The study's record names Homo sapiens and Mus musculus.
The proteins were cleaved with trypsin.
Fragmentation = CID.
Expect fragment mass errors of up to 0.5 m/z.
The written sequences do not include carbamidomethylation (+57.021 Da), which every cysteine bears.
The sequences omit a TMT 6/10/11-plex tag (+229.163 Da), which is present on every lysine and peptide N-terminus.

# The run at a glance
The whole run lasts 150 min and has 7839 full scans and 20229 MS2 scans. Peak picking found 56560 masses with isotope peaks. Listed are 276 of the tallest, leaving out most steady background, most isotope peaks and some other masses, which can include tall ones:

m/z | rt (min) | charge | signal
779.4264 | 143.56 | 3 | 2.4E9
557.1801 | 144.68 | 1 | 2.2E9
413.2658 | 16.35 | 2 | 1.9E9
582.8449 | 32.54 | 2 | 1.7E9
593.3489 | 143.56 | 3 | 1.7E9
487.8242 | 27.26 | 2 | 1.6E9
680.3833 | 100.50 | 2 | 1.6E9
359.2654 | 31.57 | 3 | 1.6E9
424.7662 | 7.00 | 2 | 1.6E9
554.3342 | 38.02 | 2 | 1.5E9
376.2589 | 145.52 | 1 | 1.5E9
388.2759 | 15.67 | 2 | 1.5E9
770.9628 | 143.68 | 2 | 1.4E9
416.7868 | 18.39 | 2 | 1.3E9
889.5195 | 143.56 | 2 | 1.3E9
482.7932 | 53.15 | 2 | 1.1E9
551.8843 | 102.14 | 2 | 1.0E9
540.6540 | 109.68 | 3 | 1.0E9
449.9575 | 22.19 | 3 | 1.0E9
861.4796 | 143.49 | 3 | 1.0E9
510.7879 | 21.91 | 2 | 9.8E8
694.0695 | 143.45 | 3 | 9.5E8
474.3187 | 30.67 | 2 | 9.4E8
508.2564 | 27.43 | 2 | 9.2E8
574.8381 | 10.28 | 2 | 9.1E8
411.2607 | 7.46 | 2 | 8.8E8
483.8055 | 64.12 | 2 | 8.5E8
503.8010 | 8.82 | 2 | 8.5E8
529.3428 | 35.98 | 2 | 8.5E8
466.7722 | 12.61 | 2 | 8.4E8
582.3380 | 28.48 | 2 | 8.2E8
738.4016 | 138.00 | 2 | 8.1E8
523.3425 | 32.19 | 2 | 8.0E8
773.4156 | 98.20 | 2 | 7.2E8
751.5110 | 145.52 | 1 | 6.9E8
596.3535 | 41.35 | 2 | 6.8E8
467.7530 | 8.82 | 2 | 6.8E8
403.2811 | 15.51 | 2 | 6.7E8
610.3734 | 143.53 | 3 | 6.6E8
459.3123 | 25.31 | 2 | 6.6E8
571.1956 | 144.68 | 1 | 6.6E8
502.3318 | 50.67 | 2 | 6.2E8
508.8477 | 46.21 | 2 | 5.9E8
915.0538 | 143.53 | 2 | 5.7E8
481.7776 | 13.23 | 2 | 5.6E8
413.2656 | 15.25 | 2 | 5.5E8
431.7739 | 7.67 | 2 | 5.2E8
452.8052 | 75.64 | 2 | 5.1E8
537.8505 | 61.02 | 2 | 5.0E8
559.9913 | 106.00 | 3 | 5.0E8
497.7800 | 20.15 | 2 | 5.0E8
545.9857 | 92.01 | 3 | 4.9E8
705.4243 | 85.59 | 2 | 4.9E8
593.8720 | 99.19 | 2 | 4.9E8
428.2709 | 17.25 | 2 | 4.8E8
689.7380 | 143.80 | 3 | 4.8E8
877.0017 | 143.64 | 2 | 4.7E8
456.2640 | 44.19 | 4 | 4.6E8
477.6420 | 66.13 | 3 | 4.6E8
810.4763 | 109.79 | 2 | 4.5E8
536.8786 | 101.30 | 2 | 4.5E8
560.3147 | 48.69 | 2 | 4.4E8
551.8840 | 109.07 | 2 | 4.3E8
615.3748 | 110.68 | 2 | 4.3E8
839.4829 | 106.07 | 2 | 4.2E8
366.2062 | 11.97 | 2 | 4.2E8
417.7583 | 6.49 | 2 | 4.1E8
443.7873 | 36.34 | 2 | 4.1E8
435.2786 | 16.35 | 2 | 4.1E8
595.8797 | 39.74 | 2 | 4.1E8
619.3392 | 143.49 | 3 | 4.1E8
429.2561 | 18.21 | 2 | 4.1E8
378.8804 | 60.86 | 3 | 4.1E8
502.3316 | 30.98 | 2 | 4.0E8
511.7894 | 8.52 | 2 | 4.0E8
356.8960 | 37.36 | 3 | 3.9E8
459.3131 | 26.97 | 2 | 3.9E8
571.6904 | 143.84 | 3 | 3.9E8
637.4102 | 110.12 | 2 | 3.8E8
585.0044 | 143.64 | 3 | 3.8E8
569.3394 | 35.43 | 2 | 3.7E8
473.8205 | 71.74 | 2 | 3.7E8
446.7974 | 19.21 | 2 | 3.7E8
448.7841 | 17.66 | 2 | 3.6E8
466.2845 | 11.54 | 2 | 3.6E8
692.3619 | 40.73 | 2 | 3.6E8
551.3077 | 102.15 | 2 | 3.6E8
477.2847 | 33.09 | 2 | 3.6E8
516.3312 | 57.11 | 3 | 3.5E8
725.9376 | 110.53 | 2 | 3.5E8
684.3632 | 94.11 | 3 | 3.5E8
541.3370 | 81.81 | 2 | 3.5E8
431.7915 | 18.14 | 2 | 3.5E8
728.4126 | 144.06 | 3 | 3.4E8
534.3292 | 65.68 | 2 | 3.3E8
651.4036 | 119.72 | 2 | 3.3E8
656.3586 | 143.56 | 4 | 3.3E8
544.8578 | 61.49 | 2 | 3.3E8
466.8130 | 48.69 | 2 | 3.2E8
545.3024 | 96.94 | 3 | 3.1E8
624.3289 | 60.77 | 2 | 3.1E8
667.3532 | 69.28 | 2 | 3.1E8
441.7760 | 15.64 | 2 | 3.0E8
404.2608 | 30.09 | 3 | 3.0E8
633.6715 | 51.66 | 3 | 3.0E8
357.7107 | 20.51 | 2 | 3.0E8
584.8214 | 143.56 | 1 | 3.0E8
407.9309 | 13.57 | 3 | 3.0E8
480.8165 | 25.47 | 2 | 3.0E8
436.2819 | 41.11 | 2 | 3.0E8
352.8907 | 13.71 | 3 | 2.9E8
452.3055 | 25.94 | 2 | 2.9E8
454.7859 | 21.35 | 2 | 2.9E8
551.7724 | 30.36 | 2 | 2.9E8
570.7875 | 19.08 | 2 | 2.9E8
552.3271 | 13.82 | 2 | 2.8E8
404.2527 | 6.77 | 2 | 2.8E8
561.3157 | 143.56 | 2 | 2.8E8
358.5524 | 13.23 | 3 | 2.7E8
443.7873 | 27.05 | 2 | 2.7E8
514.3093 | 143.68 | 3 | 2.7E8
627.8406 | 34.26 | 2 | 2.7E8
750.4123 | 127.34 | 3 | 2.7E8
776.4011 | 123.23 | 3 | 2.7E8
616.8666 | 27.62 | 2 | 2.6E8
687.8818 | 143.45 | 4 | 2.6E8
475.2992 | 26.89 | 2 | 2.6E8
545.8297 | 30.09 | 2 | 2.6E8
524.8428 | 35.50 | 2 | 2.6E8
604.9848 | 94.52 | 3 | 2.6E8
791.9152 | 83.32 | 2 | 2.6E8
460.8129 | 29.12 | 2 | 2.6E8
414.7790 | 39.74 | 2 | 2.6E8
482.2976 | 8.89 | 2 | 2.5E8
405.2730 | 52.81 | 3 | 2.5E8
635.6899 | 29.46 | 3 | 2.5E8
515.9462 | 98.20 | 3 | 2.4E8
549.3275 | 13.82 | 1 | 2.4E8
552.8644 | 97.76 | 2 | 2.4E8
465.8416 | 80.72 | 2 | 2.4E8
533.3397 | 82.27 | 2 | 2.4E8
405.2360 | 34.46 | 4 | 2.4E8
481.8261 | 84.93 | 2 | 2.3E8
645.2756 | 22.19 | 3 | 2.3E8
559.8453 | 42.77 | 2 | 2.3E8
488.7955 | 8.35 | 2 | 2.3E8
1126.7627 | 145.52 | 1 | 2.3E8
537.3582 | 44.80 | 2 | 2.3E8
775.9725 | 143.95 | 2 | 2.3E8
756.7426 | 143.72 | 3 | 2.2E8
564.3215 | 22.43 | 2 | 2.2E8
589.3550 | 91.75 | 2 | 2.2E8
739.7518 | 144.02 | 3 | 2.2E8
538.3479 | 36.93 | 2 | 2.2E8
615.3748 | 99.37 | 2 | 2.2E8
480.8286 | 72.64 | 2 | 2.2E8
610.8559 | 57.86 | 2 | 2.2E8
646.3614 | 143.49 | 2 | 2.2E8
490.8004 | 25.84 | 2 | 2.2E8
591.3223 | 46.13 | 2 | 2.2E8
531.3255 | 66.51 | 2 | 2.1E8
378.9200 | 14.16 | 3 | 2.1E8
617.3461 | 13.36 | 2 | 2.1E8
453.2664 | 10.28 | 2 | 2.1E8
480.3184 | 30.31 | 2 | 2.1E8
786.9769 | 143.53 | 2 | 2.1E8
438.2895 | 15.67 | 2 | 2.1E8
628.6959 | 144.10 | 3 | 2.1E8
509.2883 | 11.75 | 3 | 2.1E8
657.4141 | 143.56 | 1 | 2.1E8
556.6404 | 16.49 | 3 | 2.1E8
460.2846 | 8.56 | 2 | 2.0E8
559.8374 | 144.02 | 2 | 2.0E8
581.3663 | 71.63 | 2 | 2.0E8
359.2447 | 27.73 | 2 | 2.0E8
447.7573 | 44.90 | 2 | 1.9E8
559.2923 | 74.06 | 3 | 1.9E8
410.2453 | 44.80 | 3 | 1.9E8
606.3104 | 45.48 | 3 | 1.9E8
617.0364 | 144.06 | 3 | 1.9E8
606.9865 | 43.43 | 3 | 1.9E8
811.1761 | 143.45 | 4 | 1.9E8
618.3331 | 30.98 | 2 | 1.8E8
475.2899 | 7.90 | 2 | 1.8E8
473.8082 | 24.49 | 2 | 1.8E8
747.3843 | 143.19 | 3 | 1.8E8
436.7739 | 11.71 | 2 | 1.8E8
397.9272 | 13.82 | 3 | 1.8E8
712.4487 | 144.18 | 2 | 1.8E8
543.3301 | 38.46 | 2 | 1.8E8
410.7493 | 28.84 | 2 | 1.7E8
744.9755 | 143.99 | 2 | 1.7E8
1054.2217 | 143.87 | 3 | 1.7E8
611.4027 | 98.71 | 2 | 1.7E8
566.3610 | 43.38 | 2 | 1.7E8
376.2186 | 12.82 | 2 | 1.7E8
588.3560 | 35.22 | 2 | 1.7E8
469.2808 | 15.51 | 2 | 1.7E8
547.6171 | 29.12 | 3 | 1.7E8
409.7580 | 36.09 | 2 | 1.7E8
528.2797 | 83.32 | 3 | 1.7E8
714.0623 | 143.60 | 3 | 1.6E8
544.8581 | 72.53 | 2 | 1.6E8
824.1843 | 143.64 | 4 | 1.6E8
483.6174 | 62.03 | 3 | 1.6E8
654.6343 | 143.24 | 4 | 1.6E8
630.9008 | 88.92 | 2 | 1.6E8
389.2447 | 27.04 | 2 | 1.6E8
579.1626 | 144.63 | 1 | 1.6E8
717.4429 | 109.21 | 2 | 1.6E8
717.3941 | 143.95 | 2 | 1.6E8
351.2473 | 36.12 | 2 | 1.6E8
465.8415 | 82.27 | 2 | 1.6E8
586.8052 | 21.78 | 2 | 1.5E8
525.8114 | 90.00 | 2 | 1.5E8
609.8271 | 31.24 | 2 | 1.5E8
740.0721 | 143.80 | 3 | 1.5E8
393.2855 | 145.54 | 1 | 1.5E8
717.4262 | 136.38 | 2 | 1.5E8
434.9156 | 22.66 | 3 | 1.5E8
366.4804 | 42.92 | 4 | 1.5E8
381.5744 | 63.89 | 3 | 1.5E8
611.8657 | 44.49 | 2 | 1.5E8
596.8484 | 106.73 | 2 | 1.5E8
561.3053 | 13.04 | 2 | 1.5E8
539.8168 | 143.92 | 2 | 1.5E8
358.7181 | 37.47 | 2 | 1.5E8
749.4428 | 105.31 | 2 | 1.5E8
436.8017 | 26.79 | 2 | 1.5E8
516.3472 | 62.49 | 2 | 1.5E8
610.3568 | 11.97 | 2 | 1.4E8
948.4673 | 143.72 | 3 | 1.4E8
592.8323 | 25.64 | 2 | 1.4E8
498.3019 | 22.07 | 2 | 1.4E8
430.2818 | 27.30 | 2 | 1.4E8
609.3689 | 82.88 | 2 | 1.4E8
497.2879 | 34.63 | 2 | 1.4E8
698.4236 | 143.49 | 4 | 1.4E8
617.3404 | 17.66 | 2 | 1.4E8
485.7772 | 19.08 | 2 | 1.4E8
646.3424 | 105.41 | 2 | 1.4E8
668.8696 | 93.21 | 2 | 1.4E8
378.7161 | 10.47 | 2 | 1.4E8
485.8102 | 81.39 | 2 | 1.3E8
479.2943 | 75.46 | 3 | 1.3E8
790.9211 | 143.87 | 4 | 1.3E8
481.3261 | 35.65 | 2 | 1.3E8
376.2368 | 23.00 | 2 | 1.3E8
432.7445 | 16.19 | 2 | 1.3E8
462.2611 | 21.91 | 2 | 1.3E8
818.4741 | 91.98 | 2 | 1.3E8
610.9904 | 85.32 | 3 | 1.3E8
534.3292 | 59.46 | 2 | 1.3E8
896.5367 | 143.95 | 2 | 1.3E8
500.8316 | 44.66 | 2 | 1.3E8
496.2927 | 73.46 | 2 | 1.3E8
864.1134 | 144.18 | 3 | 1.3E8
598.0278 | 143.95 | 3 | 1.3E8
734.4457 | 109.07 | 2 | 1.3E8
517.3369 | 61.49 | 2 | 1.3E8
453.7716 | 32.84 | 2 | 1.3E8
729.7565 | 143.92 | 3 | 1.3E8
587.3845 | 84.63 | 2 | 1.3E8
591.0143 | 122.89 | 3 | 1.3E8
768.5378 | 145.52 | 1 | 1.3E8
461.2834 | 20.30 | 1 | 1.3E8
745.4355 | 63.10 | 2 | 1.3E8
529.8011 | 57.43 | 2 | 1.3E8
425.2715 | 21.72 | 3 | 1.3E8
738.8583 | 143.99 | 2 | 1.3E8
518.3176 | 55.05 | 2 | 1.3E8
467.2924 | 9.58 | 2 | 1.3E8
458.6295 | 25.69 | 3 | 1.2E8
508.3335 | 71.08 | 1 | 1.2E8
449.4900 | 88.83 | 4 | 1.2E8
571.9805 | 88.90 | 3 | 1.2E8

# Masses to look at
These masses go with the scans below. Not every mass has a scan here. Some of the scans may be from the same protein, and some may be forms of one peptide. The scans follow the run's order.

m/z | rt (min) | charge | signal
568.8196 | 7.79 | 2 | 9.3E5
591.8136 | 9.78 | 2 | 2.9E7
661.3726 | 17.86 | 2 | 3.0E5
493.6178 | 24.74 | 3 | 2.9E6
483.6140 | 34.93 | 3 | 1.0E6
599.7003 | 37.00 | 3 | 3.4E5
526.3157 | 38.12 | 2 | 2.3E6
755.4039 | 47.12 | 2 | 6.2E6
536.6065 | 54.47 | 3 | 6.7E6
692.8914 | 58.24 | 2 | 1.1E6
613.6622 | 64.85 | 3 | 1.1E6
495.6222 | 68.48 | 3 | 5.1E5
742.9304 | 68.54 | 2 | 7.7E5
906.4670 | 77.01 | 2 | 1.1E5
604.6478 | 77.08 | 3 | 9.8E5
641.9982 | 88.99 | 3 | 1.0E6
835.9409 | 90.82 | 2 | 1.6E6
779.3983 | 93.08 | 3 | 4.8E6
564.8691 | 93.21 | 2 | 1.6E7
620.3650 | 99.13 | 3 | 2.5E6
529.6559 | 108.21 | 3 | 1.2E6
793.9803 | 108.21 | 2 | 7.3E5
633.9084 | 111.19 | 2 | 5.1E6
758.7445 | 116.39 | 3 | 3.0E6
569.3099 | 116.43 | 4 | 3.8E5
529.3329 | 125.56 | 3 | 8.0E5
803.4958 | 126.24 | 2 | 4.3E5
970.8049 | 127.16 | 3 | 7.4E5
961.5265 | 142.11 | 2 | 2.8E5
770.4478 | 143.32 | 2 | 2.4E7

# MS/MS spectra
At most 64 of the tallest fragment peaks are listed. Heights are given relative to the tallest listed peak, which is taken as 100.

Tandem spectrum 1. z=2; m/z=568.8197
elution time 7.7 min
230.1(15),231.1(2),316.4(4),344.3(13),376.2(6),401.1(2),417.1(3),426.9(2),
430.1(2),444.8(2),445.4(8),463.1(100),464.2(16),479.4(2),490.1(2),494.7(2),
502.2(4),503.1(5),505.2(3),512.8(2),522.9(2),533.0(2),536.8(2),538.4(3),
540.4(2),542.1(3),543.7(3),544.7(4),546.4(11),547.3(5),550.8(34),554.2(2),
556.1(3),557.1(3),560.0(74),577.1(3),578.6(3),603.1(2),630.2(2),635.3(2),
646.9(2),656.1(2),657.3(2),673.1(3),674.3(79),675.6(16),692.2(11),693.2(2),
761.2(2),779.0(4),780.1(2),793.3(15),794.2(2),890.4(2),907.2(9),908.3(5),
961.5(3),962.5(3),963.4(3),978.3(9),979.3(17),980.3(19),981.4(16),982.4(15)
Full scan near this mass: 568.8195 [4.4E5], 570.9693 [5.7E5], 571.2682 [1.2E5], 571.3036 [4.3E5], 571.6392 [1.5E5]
Assignments: 376.2 = y1, 417.1 = a2, 463.1 = y2, 464.2 = y2 isotope, 502.2 = b3, 542.1 = b4-NH3, 560.0 = precursor-H2O++, 635.3 = y4, 674.3 = b5, 692.2 = y5, 693.2 = y5 isotope, 761.2 = b6, 793.3 = y6, 794.2 = y6 isotope
What it could be:
1. NTGGDSK: 0.98

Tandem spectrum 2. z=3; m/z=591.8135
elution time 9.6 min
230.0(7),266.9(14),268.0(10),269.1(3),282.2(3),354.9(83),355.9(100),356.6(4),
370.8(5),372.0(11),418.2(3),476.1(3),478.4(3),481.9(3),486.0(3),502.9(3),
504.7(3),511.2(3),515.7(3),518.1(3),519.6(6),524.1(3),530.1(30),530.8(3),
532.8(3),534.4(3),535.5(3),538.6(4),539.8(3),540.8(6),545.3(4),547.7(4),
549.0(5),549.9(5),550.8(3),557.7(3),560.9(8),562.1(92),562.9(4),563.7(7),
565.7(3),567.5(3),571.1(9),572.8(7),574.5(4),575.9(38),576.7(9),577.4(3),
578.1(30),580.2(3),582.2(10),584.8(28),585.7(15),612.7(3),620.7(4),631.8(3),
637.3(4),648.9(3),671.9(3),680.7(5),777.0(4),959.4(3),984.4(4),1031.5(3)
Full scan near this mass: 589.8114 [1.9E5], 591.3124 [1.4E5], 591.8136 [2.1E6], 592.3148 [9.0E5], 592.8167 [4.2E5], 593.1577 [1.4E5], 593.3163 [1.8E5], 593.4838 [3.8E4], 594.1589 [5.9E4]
Assignments: no assignments
What it could be: no peptide assigned

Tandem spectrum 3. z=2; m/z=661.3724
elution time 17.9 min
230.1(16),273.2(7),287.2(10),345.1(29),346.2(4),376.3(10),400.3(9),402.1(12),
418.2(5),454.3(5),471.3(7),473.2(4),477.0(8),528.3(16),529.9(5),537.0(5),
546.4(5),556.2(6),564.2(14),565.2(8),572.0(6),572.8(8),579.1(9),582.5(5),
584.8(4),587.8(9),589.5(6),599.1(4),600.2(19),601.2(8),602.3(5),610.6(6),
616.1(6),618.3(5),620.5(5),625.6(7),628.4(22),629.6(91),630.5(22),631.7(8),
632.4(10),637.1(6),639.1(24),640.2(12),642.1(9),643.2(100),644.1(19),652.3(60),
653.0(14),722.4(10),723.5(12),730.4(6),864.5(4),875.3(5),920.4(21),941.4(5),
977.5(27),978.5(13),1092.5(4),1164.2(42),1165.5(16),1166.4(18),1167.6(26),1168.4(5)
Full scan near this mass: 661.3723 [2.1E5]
Assignments: 345.1 = b1, 376.3 = y1, 402.1 = b2, 471.3 = a3, 564.2 = y3, 600.2 = b4, 601.2 = b4 isotope, 652.3 = precursor-H2O++, 722.4 = y5, 730.4 = a6, 920.4 = y7, 977.5 = y8, 978.5 = y8 isotope
What it could be:
1. DGPTGTSTK: 0.98

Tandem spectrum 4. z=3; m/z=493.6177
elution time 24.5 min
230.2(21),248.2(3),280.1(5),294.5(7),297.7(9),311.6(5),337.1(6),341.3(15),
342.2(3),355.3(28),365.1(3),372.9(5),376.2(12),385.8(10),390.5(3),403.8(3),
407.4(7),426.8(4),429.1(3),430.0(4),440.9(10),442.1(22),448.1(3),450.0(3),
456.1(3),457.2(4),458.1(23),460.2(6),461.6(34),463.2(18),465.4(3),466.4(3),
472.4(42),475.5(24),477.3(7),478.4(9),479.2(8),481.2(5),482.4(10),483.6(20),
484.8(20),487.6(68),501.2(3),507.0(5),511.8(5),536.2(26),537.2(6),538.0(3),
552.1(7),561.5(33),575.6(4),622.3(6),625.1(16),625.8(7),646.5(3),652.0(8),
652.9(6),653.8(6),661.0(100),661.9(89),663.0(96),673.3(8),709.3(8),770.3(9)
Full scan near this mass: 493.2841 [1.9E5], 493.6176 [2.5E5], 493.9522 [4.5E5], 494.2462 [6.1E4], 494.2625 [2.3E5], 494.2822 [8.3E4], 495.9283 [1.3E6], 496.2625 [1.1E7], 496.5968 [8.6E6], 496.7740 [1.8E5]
Assignments: no assignments
What it could be: none found

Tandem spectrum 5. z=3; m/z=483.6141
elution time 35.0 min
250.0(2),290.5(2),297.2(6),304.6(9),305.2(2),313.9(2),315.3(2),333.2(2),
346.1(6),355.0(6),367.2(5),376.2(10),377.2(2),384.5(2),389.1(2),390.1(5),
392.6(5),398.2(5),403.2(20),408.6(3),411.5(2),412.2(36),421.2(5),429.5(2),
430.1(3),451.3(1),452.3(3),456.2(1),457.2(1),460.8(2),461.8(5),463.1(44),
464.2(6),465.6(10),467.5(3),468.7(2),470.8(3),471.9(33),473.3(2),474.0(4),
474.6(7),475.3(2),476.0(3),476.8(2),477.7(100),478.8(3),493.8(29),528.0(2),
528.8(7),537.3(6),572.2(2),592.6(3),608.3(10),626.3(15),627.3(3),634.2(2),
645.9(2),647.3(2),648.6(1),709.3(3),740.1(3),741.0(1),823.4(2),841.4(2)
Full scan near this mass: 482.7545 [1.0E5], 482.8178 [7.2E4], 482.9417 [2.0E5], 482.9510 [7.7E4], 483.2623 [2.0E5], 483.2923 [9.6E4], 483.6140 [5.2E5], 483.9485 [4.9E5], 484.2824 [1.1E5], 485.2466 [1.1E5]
Assignments: 304.6 = b3++, 367.2 = b1, 376.2 = y1, 377.2 = y1 isotope, 403.2 = b5-H2O++, 412.2 = b5++, 421.2 = y5++, 452.3 = a2, 463.1 = y2, 464.2 = y2 isotope, 477.7 = precursor-H2O+++, 493.8 = b6++, 537.3 = b7++, 608.3 = b3, 626.3 = y3, 627.3 = y3 isotope, 709.3 = b4, 823.4 = b5, 841.4 = y5
What it could be:
1. HLQTNYSK: 0.99

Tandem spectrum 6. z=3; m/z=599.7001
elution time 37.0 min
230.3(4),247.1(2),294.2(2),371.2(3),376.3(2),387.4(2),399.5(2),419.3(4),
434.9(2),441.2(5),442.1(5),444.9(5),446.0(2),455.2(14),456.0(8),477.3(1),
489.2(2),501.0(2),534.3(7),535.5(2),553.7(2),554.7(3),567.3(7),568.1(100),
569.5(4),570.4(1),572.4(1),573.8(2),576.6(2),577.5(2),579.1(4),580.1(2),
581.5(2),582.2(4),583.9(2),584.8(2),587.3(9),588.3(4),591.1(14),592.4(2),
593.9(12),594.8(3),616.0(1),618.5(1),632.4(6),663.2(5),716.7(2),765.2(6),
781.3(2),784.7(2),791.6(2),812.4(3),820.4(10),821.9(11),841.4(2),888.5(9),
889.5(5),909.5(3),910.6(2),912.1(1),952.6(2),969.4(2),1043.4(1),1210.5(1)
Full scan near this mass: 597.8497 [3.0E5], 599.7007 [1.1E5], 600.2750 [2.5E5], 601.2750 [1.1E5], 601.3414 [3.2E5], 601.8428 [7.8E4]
Assignments: 376.3 = y1, 444.9 = y6++, 455.2 = b4++, 534.3 = y3, 535.5 = y3 isotope, 568.1 = b6++, 587.3 = b1, 588.3 = b1 isotope, 593.9 = precursor-H2O+++, 632.4 = b7++, 663.2 = y4, 781.3 = b3, 888.5 = y6, 889.5 = y6 isotope, 909.5 = b4
What it could be:
1. KPPQPQEGTK: 0.99

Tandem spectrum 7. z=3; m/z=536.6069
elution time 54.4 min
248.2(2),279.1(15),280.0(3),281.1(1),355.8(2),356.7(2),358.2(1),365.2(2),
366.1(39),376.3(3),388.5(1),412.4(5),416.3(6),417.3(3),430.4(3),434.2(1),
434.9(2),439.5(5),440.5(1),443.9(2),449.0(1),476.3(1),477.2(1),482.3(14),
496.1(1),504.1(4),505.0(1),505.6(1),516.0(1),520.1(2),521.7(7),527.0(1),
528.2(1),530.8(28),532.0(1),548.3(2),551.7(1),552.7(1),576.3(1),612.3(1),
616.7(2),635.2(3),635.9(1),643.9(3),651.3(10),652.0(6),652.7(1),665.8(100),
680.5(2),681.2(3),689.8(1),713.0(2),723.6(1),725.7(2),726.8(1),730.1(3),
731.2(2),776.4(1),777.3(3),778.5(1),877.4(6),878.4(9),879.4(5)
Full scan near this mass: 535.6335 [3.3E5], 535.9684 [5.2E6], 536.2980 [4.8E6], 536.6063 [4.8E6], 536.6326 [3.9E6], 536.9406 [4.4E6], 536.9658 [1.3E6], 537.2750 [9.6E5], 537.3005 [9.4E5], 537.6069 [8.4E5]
Assignments: no assignments
What it could be: no peptide assigned

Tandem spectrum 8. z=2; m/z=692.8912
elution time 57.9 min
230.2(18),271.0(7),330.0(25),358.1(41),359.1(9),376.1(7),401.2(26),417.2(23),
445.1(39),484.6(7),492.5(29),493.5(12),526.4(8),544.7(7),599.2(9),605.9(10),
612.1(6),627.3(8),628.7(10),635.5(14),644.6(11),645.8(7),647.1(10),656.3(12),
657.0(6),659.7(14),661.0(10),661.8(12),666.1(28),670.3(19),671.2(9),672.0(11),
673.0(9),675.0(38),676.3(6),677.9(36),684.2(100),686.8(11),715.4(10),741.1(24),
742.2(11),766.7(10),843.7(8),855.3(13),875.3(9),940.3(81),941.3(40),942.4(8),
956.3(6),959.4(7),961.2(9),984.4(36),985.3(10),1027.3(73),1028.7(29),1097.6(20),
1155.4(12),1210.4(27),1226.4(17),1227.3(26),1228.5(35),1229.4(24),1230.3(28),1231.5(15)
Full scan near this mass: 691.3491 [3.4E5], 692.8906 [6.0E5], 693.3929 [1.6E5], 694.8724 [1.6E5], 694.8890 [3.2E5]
Assignments: 271.0 = y2-NH3, 330.0 = a1, 358.1 = b1, 359.1 = b1 isotope, 401.2 = y3, 417.2 = a2, 445.1 = b2, 599.2 = b4, 670.3 = b5, 671.2 = b5 isotope, 684.2 = precursor-H2O++, 715.4 = y6, 741.1 = b6, 742.2 = b6 isotope, 855.3 = b7, 940.3 = y9, 941.3 = y9 isotope, 956.3 = a8, 984.4 = b8, 985.3 = b8 isotope, 1027.3 = y10, 1097.6 = b9, 1210.4 = b10
What it could be:
1. QSPGAANELLR: 0.99

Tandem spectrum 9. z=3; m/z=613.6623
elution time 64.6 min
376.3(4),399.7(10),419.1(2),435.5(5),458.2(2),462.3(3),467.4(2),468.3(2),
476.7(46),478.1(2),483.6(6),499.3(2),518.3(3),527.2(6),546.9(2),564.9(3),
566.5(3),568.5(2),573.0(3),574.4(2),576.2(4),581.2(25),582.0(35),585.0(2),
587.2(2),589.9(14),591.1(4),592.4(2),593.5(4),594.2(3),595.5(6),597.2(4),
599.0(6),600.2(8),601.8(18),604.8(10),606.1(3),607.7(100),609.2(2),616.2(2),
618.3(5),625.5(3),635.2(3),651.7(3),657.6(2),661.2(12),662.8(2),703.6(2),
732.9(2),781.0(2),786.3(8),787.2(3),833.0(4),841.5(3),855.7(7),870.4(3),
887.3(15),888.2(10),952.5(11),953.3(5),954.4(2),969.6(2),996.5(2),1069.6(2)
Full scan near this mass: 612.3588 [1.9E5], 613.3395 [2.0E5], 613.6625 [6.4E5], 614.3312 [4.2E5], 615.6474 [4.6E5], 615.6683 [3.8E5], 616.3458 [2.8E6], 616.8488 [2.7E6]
Assignments: 399.7 = y7++, 462.3 = y4, 476.7 = y9++, 527.2 = y10++, 581.2 = b9-H2O++ or b9-NH3++, 589.9 = b9++, 607.7 = precursor-H2O+++, 618.3 = b3, 661.2 = y6, 786.3 = b5, 787.2 = b5 isotope, 833.0 = b14++, 887.3 = b6, 888.2 = b6 isotope, 952.5 = y9, 953.3 = y9 isotope
What it could be:
1. WTTPATPGHAQSLSR: 0.99

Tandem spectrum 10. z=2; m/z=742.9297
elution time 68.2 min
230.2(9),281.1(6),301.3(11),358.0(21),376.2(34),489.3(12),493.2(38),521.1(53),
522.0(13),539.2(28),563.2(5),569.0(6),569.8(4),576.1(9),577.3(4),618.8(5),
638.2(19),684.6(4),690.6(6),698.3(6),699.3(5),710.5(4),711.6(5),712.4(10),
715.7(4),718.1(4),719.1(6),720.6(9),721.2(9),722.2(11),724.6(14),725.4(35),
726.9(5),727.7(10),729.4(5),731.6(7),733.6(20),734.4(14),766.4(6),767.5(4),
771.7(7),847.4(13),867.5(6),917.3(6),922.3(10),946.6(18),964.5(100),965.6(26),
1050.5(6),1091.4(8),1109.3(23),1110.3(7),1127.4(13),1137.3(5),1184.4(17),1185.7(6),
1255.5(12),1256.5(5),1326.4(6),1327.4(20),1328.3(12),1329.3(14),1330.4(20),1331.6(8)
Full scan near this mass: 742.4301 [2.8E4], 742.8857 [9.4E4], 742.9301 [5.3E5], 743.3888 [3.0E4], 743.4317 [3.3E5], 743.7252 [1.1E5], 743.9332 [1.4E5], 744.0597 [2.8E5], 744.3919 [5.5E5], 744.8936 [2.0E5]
Assignments: 301.3 = b1, 358.0 = b2, 376.2 = y1, 493.2 = a3, 521.1 = b3, 522.0 = b3 isotope, 539.2 = y2, 638.2 = y3, 719.1 = b5, 733.6 = precursor-H2O++, 766.4 = y4, 847.4 = b6, 867.5 = y5, 946.6 = b7 or y6-H2O, 964.5 = y6, 965.6 = y6 isotope, 1091.4 = b8-H2O, 1109.3 = b8, 1110.3 = b8 isotope, 1127.4 = y7, 1184.4 = y8
What it could be:
1. AGYPTQVYK: 0.99

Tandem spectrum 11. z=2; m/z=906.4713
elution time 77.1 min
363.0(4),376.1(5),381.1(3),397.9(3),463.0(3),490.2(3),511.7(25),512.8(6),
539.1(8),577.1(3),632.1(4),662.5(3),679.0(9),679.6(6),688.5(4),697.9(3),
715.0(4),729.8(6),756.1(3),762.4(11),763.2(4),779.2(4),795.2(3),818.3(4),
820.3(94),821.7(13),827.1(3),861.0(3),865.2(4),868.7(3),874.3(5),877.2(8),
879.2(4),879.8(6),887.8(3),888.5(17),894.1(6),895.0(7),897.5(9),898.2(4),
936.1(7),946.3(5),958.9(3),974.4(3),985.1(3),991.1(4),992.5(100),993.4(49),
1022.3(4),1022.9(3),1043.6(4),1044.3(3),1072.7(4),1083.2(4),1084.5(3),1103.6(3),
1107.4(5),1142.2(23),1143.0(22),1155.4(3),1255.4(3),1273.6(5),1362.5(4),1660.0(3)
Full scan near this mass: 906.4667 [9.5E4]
Assignments: 376.1 = y1, 539.1 = y2, 577.1 = b3, 820.3 = b5, 877.2 = b6, 897.5 = precursor-H2O++, 946.3 = a7, 992.5 = y7, 993.4 = y7 isotope, 1107.4 = y8, 1255.4 = b10-H2O, 1273.6 = b10
What it could be:
1. SMEQN(+0.98)GPGLEYK: 0.85

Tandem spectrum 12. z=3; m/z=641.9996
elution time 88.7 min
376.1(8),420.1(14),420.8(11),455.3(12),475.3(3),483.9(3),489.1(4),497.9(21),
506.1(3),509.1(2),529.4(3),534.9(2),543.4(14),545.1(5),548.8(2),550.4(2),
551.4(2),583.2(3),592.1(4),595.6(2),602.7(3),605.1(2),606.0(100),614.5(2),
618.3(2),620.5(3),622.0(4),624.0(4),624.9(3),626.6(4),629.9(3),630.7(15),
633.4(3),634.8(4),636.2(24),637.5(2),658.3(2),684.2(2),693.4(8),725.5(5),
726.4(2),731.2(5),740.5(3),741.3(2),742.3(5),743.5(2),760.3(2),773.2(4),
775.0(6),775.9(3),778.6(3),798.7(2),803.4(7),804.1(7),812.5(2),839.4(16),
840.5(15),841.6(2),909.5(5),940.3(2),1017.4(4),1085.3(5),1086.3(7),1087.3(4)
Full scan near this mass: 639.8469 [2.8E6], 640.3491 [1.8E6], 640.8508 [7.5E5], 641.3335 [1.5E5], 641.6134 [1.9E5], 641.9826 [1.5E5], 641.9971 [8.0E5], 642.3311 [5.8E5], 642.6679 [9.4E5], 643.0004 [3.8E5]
Assignments: 376.1 = y4, 420.1 = y9++, 475.3 = y5, 506.1 = b2, 543.4 = b8++, 636.2 = precursor-H2O+++, 742.3 = y8, 743.5 = y8 isotope, 839.4 = y9, 1085.3 = b8
What it could be:
1. LYSSGSCTPPGLVGGSR: 0.90

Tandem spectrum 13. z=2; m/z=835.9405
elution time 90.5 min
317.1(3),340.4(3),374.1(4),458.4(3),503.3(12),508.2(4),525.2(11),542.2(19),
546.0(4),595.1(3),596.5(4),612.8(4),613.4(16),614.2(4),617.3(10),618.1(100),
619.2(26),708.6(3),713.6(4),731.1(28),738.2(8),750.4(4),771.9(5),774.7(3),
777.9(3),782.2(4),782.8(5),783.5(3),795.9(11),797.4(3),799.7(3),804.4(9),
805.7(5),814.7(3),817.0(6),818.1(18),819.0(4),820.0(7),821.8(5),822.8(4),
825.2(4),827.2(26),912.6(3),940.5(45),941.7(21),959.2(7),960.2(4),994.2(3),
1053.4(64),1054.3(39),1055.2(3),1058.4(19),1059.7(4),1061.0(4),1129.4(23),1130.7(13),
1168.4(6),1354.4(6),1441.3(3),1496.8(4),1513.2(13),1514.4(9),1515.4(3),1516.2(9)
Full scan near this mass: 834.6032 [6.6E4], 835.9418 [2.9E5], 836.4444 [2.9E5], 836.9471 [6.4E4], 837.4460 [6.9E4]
Assignments: 317.1 = b1, 374.1 = b2, 503.3 = b3, 525.2 = y5-NH3, 542.2 = y5, 595.1 = y6-H2O, 613.4 = y6, 614.2 = y6 isotope, 618.1 = b4, 619.2 = b4 isotope, 731.1 = b5, 940.5 = y9, 959.2 = b7, 960.2 = b7 isotope, 1053.4 = y10, 1054.3 = y10 isotope, 1058.4 = b8, 1129.4 = b9, 1168.4 = y11, 1354.4 = y13, 1496.8 = b13
What it could be:
1. SGEDLPMVAPGNVR: 0.99

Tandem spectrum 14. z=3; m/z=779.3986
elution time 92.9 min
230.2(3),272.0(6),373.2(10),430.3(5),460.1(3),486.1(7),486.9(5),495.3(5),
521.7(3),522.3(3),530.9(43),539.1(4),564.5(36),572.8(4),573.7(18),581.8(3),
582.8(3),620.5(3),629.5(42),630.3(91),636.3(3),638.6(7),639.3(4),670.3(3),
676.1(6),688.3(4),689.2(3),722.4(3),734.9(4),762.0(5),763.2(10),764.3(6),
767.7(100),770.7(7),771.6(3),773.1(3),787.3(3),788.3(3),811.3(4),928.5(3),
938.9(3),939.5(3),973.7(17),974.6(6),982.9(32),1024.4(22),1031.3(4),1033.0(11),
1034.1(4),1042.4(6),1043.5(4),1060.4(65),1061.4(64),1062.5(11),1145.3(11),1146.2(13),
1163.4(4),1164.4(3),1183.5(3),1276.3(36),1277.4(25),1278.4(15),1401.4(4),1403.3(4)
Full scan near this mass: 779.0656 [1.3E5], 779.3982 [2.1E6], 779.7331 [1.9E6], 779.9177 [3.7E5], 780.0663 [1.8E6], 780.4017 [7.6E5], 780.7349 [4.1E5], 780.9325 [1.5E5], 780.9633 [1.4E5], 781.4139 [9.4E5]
Assignments: 272.0 = y2, 373.2 = y3, 460.1 = y4, 530.9 = y10++, 573.7 = b10-H2O++ or b10-NH3++, 629.5 = b11-H2O++, 676.1 = y6, 763.2 = y7, 787.3 = b14++, 938.9 = b17++, 973.7 = b18-H2O++, 982.9 = b18++, 1024.4 = b19-H2O++ or b19-NH3++, 1033.0 = b19++, 1042.4 = y10-H2O, 1043.5 = y10-H2O isotope, 1060.4 = y10, 1145.3 = b10-H2O, 1163.4 = b10, 1164.4 = b10 isotope, 1276.3 = b11, 1277.4 = b11 isotope
What it could be:
1. QGTGSLSESSIPSISDTSTPR: 0.90

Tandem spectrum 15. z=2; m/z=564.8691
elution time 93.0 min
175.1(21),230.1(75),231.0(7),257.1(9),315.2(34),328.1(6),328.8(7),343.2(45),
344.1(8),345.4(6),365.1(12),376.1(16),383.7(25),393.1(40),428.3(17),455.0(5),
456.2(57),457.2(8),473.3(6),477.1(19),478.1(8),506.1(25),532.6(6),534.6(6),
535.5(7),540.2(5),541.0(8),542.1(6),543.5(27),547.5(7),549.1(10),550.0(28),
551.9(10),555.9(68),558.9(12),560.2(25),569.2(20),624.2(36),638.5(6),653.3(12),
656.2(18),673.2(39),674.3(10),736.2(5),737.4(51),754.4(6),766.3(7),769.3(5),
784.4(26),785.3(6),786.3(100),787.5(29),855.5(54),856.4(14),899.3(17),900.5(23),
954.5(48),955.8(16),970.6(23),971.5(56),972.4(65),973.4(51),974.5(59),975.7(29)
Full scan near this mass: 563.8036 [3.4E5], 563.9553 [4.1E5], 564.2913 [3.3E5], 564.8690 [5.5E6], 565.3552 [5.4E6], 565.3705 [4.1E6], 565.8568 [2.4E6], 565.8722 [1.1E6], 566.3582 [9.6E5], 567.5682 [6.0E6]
Assignments: 175.1 = y1, 257.1 = y2-NH3, 315.2 = a1, 343.2 = b1, 428.3 = a2, 456.2 = b2, 457.2 = b2 isotope, 473.3 = y4, 555.9 = precursor-H2O++, 560.2 = y5, 569.2 = b3, 656.2 = y6-NH3 or b4, 673.2 = y6, 674.3 = y6 isotope, 766.3 = b5-H2O, 769.3 = y7-NH3, 784.4 = b5, 785.3 = b5 isotope, 786.3 = y7, 787.5 = y7 isotope, 855.5 = b6, 856.4 = b6 isotope, 954.5 = b7
What it could be:
1. ILLSQAVR: 0.60
2. LLISQAVR: 0.40
These differ only by I and L, which have the same mass.

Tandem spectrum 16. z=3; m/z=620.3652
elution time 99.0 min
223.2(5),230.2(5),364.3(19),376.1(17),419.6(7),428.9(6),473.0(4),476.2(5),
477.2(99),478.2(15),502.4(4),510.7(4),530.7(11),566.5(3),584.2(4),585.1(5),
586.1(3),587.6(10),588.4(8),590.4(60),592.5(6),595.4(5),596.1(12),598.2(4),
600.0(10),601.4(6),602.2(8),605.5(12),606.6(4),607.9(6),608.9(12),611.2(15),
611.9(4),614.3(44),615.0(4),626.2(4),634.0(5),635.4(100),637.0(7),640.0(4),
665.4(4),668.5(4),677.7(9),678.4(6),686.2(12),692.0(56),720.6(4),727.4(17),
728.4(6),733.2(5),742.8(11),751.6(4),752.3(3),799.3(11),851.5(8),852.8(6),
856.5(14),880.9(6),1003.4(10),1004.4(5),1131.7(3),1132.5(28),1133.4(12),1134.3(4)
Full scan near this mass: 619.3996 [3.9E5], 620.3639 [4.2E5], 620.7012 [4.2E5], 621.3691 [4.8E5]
Assignments: 364.3 = y4++, 376.1 = y1, 477.2 = y2, 478.2 = y2 isotope, 530.7 = y7++, 587.6 = y8++, 590.4 = y3, 614.3 = precursor-H2O+++, 635.4 = b9++, 686.2 = b4, 692.0 = b10++, 727.4 = y4, 728.4 = y4 isotope, 799.3 = b5, 856.5 = y5 or b6, 1003.4 = y6 or b7, 1132.5 = b8, 1133.4 = b8 isotope
What it could be:
1. QVQTIGFEHITK: 0.99

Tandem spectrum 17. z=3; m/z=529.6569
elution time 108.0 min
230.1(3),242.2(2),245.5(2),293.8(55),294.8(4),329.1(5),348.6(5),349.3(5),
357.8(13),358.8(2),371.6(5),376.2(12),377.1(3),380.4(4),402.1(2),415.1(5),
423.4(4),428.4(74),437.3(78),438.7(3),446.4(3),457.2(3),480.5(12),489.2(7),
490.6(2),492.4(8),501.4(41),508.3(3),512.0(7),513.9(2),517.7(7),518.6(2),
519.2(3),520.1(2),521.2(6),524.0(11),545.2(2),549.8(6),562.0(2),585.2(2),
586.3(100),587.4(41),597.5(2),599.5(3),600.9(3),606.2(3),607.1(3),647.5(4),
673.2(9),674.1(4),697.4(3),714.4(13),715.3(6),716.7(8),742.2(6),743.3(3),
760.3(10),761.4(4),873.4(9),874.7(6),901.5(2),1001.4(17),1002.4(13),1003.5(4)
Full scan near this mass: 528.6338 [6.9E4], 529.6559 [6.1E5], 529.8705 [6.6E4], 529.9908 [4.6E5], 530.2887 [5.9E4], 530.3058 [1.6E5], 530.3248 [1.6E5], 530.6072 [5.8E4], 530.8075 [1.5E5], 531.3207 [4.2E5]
Assignments: 293.8 = y3++, 357.8 = y4++, 376.2 = y1, 377.1 = y1 isotope, 428.4 = b6-H2O++, 437.3 = b6++, 489.2 = y2, 492.4 = b7-H2O++, 501.4 = b7++, 524.0 = precursor-H2O+++, 545.2 = b3, 586.3 = y3, 587.4 = y3 isotope, 606.2 = b9++, 673.2 = b4, 674.1 = b4 isotope, 714.4 = y4, 715.3 = y4 isotope, 742.2 = b5-H2O, 743.3 = b5-H2O isotope, 760.3 = b5, 761.4 = b5 isotope, 873.4 = b6, 1001.4 = b7, 1002.4 = b7 isotope
What it could be:
1. DSLQSLQPLK: 0.99

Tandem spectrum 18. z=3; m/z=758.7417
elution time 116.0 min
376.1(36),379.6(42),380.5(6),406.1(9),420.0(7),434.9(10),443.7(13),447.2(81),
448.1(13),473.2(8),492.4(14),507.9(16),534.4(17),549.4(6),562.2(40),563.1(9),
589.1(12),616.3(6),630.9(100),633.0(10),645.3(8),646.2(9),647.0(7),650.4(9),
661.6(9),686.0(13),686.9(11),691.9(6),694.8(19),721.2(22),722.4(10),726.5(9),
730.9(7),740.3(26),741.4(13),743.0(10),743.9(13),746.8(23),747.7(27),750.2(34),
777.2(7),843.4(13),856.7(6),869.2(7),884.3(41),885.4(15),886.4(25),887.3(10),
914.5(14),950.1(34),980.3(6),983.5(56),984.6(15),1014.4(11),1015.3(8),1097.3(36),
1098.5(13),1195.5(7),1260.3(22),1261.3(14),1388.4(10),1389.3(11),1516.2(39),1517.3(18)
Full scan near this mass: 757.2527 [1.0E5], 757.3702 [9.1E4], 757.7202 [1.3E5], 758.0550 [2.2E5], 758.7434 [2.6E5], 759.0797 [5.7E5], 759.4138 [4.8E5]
Assignments: 376.1 = y1, 379.6 = y5++, 443.7 = y6++, 447.2 = y2, 448.1 = y2 isotope, 507.9 = y7++, 549.4 = b8++, 562.2 = y3, 563.1 = y3 isotope, 589.1 = y8++, 630.9 = b9++, 646.2 = y9++, 650.4 = b4, 694.8 = b10++, 721.2 = b5, 722.4 = b5 isotope, 740.3 = y5-H2O, 741.4 = y5-H2O isotope, 777.2 = y11++, 856.7 = b13++, 884.3 = b6, 885.4 = b6 isotope, 886.4 = y6, 887.3 = y6 isotope, 914.5 = b14++, 950.1 = b15++, 983.5 = b7, 984.6 = b7 isotope, 1014.4 = y7, 1015.3 = y7 isotope, 1097.3 = b8, 1098.5 = b8 isotope
What it could be:
1. SLGYAYVNYQQPVDAK: 0.99

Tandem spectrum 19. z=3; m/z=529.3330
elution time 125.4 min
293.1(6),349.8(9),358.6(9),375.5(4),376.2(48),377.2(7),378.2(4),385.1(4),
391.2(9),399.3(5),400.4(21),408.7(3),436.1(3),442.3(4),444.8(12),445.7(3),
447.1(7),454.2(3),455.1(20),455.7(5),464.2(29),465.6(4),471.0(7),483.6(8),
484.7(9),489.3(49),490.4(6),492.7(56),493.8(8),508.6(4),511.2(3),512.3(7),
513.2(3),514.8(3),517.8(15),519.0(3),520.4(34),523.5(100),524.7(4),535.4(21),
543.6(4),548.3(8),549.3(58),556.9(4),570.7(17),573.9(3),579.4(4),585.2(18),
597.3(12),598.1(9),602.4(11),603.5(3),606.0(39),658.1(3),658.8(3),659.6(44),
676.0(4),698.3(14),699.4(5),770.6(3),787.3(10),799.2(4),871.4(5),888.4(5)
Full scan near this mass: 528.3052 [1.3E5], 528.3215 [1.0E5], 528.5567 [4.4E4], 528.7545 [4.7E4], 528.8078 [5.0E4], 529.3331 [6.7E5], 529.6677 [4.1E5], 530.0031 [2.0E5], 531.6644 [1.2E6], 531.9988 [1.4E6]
Assignments: 349.8 = b4++, 376.2 = y1, 377.2 = y1 isotope, 391.2 = b5-H2O++, 400.4 = b5++, 444.8 = y6++, 464.2 = b6++, 489.3 = y2, 490.4 = y2 isotope, 492.7 = b7++, 523.5 = precursor-H2O+++, 549.3 = b8++, 585.2 = b3, 602.4 = y3, 603.5 = y3 isotope, 606.0 = b9++, 659.6 = y4, 698.3 = b4, 699.4 = b4 isotope, 787.3 = y5, 888.4 = y6
What it could be:
1. AFHITQGLLK: 0.99

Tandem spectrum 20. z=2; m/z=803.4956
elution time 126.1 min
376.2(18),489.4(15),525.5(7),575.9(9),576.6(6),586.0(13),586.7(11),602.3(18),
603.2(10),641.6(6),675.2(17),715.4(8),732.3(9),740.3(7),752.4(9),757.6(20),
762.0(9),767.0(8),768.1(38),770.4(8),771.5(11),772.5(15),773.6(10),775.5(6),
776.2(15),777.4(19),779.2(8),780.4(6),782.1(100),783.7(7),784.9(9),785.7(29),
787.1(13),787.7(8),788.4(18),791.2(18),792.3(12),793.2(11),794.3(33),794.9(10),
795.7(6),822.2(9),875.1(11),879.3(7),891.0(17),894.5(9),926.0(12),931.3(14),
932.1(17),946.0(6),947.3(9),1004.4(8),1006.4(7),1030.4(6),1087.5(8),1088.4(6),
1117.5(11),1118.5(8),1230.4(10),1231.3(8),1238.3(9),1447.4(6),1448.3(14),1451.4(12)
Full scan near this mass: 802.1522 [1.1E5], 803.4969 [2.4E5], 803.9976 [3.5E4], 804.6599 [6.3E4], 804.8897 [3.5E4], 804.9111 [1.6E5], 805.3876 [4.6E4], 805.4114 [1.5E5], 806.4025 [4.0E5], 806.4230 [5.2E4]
Assignments: 376.2 = y1, 489.4 = y2, 602.3 = y3, 675.2 = b5, 715.4 = y4, 794.3 = precursor-H2O++, 931.3 = y6, 1004.4 = b8, 1030.4 = y7, 1087.5 = y8, 1088.4 = y8 isotope, 1117.5 = b9, 1118.5 = b9 isotope
What it could be:
1. STTGVSEILLK: 0.99

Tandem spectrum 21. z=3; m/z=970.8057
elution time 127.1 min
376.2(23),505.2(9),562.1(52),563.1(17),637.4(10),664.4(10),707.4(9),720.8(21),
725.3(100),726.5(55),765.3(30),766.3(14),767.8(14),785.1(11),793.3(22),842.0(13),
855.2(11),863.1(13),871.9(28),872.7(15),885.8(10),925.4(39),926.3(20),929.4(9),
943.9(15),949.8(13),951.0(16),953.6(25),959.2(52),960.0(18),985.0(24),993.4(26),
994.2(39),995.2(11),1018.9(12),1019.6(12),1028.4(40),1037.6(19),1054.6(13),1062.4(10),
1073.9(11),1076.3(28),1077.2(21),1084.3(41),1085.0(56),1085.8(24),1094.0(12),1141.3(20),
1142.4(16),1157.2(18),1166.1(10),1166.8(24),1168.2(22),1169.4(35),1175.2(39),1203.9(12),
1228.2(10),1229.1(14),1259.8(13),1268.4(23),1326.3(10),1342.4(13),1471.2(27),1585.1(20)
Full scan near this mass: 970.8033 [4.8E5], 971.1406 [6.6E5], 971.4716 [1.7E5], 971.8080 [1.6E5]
Assignments: 376.2 = y1, 505.2 = y2, 562.1 = y3, 563.1 = y3 isotope, 637.4 = b3, 720.8 = y12++, 725.3 = y4, 765.3 = b4, 766.3 = b4 isotope, 785.1 = y13++, 842.0 = y14++, 871.9 = b14++, 885.8 = y15++, 925.4 = y6, 926.3 = y6 isotope, 959.2 = y16++, 993.4 = b17++, 994.2 = b7, 995.2 = b7 isotope, 1054.6 = y7, 1073.9 = y19++, 1084.3 = b19-H2O++, 1141.3 = b8, 1142.4 = b8 isotope, 1166.1 = b20-H2O++, 1175.2 = b20++, 1203.9 = b21++, 1268.4 = b22++, 1342.4 = b10
What it could be:
1. FM(+15.99)IQGGDFSNQNGTGGESIYGEK: 0.99

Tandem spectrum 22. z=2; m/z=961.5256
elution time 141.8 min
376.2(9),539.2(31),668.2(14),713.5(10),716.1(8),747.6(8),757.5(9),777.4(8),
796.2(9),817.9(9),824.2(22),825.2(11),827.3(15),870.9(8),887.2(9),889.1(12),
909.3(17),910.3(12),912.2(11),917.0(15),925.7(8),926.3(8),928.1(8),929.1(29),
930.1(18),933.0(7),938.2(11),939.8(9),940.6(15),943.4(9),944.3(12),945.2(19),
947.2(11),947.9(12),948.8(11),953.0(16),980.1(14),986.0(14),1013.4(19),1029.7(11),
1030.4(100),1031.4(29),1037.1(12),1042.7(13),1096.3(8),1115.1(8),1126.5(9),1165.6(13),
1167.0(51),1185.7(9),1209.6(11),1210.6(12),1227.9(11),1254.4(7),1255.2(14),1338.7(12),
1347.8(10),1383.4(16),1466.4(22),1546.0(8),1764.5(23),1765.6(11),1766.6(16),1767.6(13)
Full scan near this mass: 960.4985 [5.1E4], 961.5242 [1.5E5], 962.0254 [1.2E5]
Assignments: 376.2 = y1, 539.2 = y2, 668.2 = y3, 796.2 = y4, 827.3 = b6, 909.3 = y5, 910.3 = y5 isotope, 1013.4 = b7, 1126.5 = b8, 1209.6 = y7, 1254.4 = b9, 1338.7 = y8
What it could be:
1. GPLSENWIQEYK: 0.99

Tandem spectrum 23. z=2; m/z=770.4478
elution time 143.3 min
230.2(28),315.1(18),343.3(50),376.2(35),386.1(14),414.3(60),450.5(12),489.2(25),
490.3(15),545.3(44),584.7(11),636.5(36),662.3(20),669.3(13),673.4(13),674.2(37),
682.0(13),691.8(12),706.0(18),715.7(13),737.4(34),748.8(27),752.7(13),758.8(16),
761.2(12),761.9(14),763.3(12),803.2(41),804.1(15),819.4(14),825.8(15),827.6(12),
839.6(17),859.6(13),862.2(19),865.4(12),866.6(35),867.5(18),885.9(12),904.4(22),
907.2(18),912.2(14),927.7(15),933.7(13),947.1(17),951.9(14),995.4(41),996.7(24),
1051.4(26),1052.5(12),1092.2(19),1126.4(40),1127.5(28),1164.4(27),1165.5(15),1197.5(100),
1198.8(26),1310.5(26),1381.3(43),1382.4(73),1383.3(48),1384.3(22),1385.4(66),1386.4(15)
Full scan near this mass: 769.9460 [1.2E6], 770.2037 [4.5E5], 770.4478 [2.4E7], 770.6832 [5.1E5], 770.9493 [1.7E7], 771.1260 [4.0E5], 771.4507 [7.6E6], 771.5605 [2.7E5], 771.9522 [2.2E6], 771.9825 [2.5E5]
Assignments: 315.1 = a1, 343.3 = b1, 376.2 = y1, 386.1 = a2, 414.3 = b2, 489.2 = y2, 545.3 = b3, 636.5 = y3, 674.2 = b4, 737.4 = y4, 761.2 = precursor-H2O++, 803.2 = b5, 804.1 = b5 isotope, 866.6 = y5, 867.5 = y5 isotope, 904.4 = b6, 995.4 = y6, 1051.4 = b7, 1052.5 = b7 isotope, 1126.4 = y7, 1127.5 = y7 isotope, 1164.4 = b8, 1165.5 = b8 isotope, 1197.5 = y8
What it could be:
1. LAMEETFLK: 0.99

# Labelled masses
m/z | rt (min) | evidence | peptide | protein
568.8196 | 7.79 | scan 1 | NTGGDSK | Tex2
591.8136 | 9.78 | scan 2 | not assigned | -
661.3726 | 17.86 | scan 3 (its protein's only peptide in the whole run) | DGPTGTSTK | Caskin2 (rests on one peptide)
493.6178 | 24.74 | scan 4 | not assigned | -
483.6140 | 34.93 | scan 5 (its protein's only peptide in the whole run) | HLQTNYSK | Necab1 (rests on one peptide)
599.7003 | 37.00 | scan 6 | KPPQPQEGTK | Tex2
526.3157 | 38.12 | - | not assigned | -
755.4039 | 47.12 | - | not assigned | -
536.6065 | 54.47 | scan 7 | not assigned | -
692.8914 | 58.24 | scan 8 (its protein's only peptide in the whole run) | QSPGAANELLR | Nbas (rests on one peptide)
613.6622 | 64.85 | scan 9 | WTTPATPGHAQSLSR | Sipa1l3
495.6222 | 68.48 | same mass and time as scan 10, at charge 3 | AGYPTQVYK | Sipa1l3
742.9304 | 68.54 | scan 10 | AGYPTQVYK | Sipa1l3
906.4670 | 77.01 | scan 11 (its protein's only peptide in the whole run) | SMEQN(+0.98)GPGLEYK | Chl1 (rests on one peptide)
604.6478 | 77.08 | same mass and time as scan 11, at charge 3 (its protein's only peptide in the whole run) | SMEQN(+0.98)GPGLEYK | Chl1 (rests on one peptide)
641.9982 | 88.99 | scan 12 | LYSSGSCTPPGLVGGSR | Sipa1l3
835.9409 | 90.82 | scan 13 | SGEDLPMVAPGNVR | Nrcam
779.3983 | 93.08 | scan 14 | QGTGSLSESSIPSISDTSTPR | Cacna1e
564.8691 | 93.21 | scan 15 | ILLSQAVR (I or L uncertain) | Atl1 (or a close relative)
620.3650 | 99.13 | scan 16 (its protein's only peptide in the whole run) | QVQTIGFEHITK | Tbce (rests on one peptide)
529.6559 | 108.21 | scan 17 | DSLQSLQPLK | Sipa1l3
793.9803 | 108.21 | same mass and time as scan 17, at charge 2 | DSLQSLQPLK | Sipa1l3
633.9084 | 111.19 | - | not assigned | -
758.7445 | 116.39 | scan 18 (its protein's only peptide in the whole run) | SLGYAYVNYQQPVDAK | PABPC1L2A (rests on one peptide)
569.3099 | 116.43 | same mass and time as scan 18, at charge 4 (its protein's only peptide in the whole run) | SLGYAYVNYQQPVDAK | PABPC1L2A (rests on one peptide)
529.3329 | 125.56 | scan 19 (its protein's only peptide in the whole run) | AFHITQGLLK | Pfas (rests on one peptide)
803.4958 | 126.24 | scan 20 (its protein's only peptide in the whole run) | STTGVSEILLK | Fem1b (rests on one peptide)
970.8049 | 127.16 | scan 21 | FM(+15.99)IQGGDFSNQNGTGGESIYGEK | Ppid
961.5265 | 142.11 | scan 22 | GPLSENWIQEYK | Pitpnm2
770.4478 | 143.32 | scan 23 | LAMEETFLK | Atl1

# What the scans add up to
- Scans 1 and 6: 2 peptides of Testis-expressed protein 2 (Tex2, Q6ZPJ0). These scans cover residues 254-260 and 671-680 of its 1128 residues.
- Scans 9, 10, 12 and 17: 4 peptides of Signal-induced proliferation-associated 1-like protein 3 (Sipa1l3, G3X9J0). These scans cover residues 262-271, 1092-1106, 1374-1390 and 1403-1411 of its 1776 residues.
- Scans 15 and 23: 2 peptides of Atlastin-1 (Atl1, Q8BH66). These scans cover residues 56-63 and 199-207 of its 558 residues. 1 of the peptides could also come from a close relative.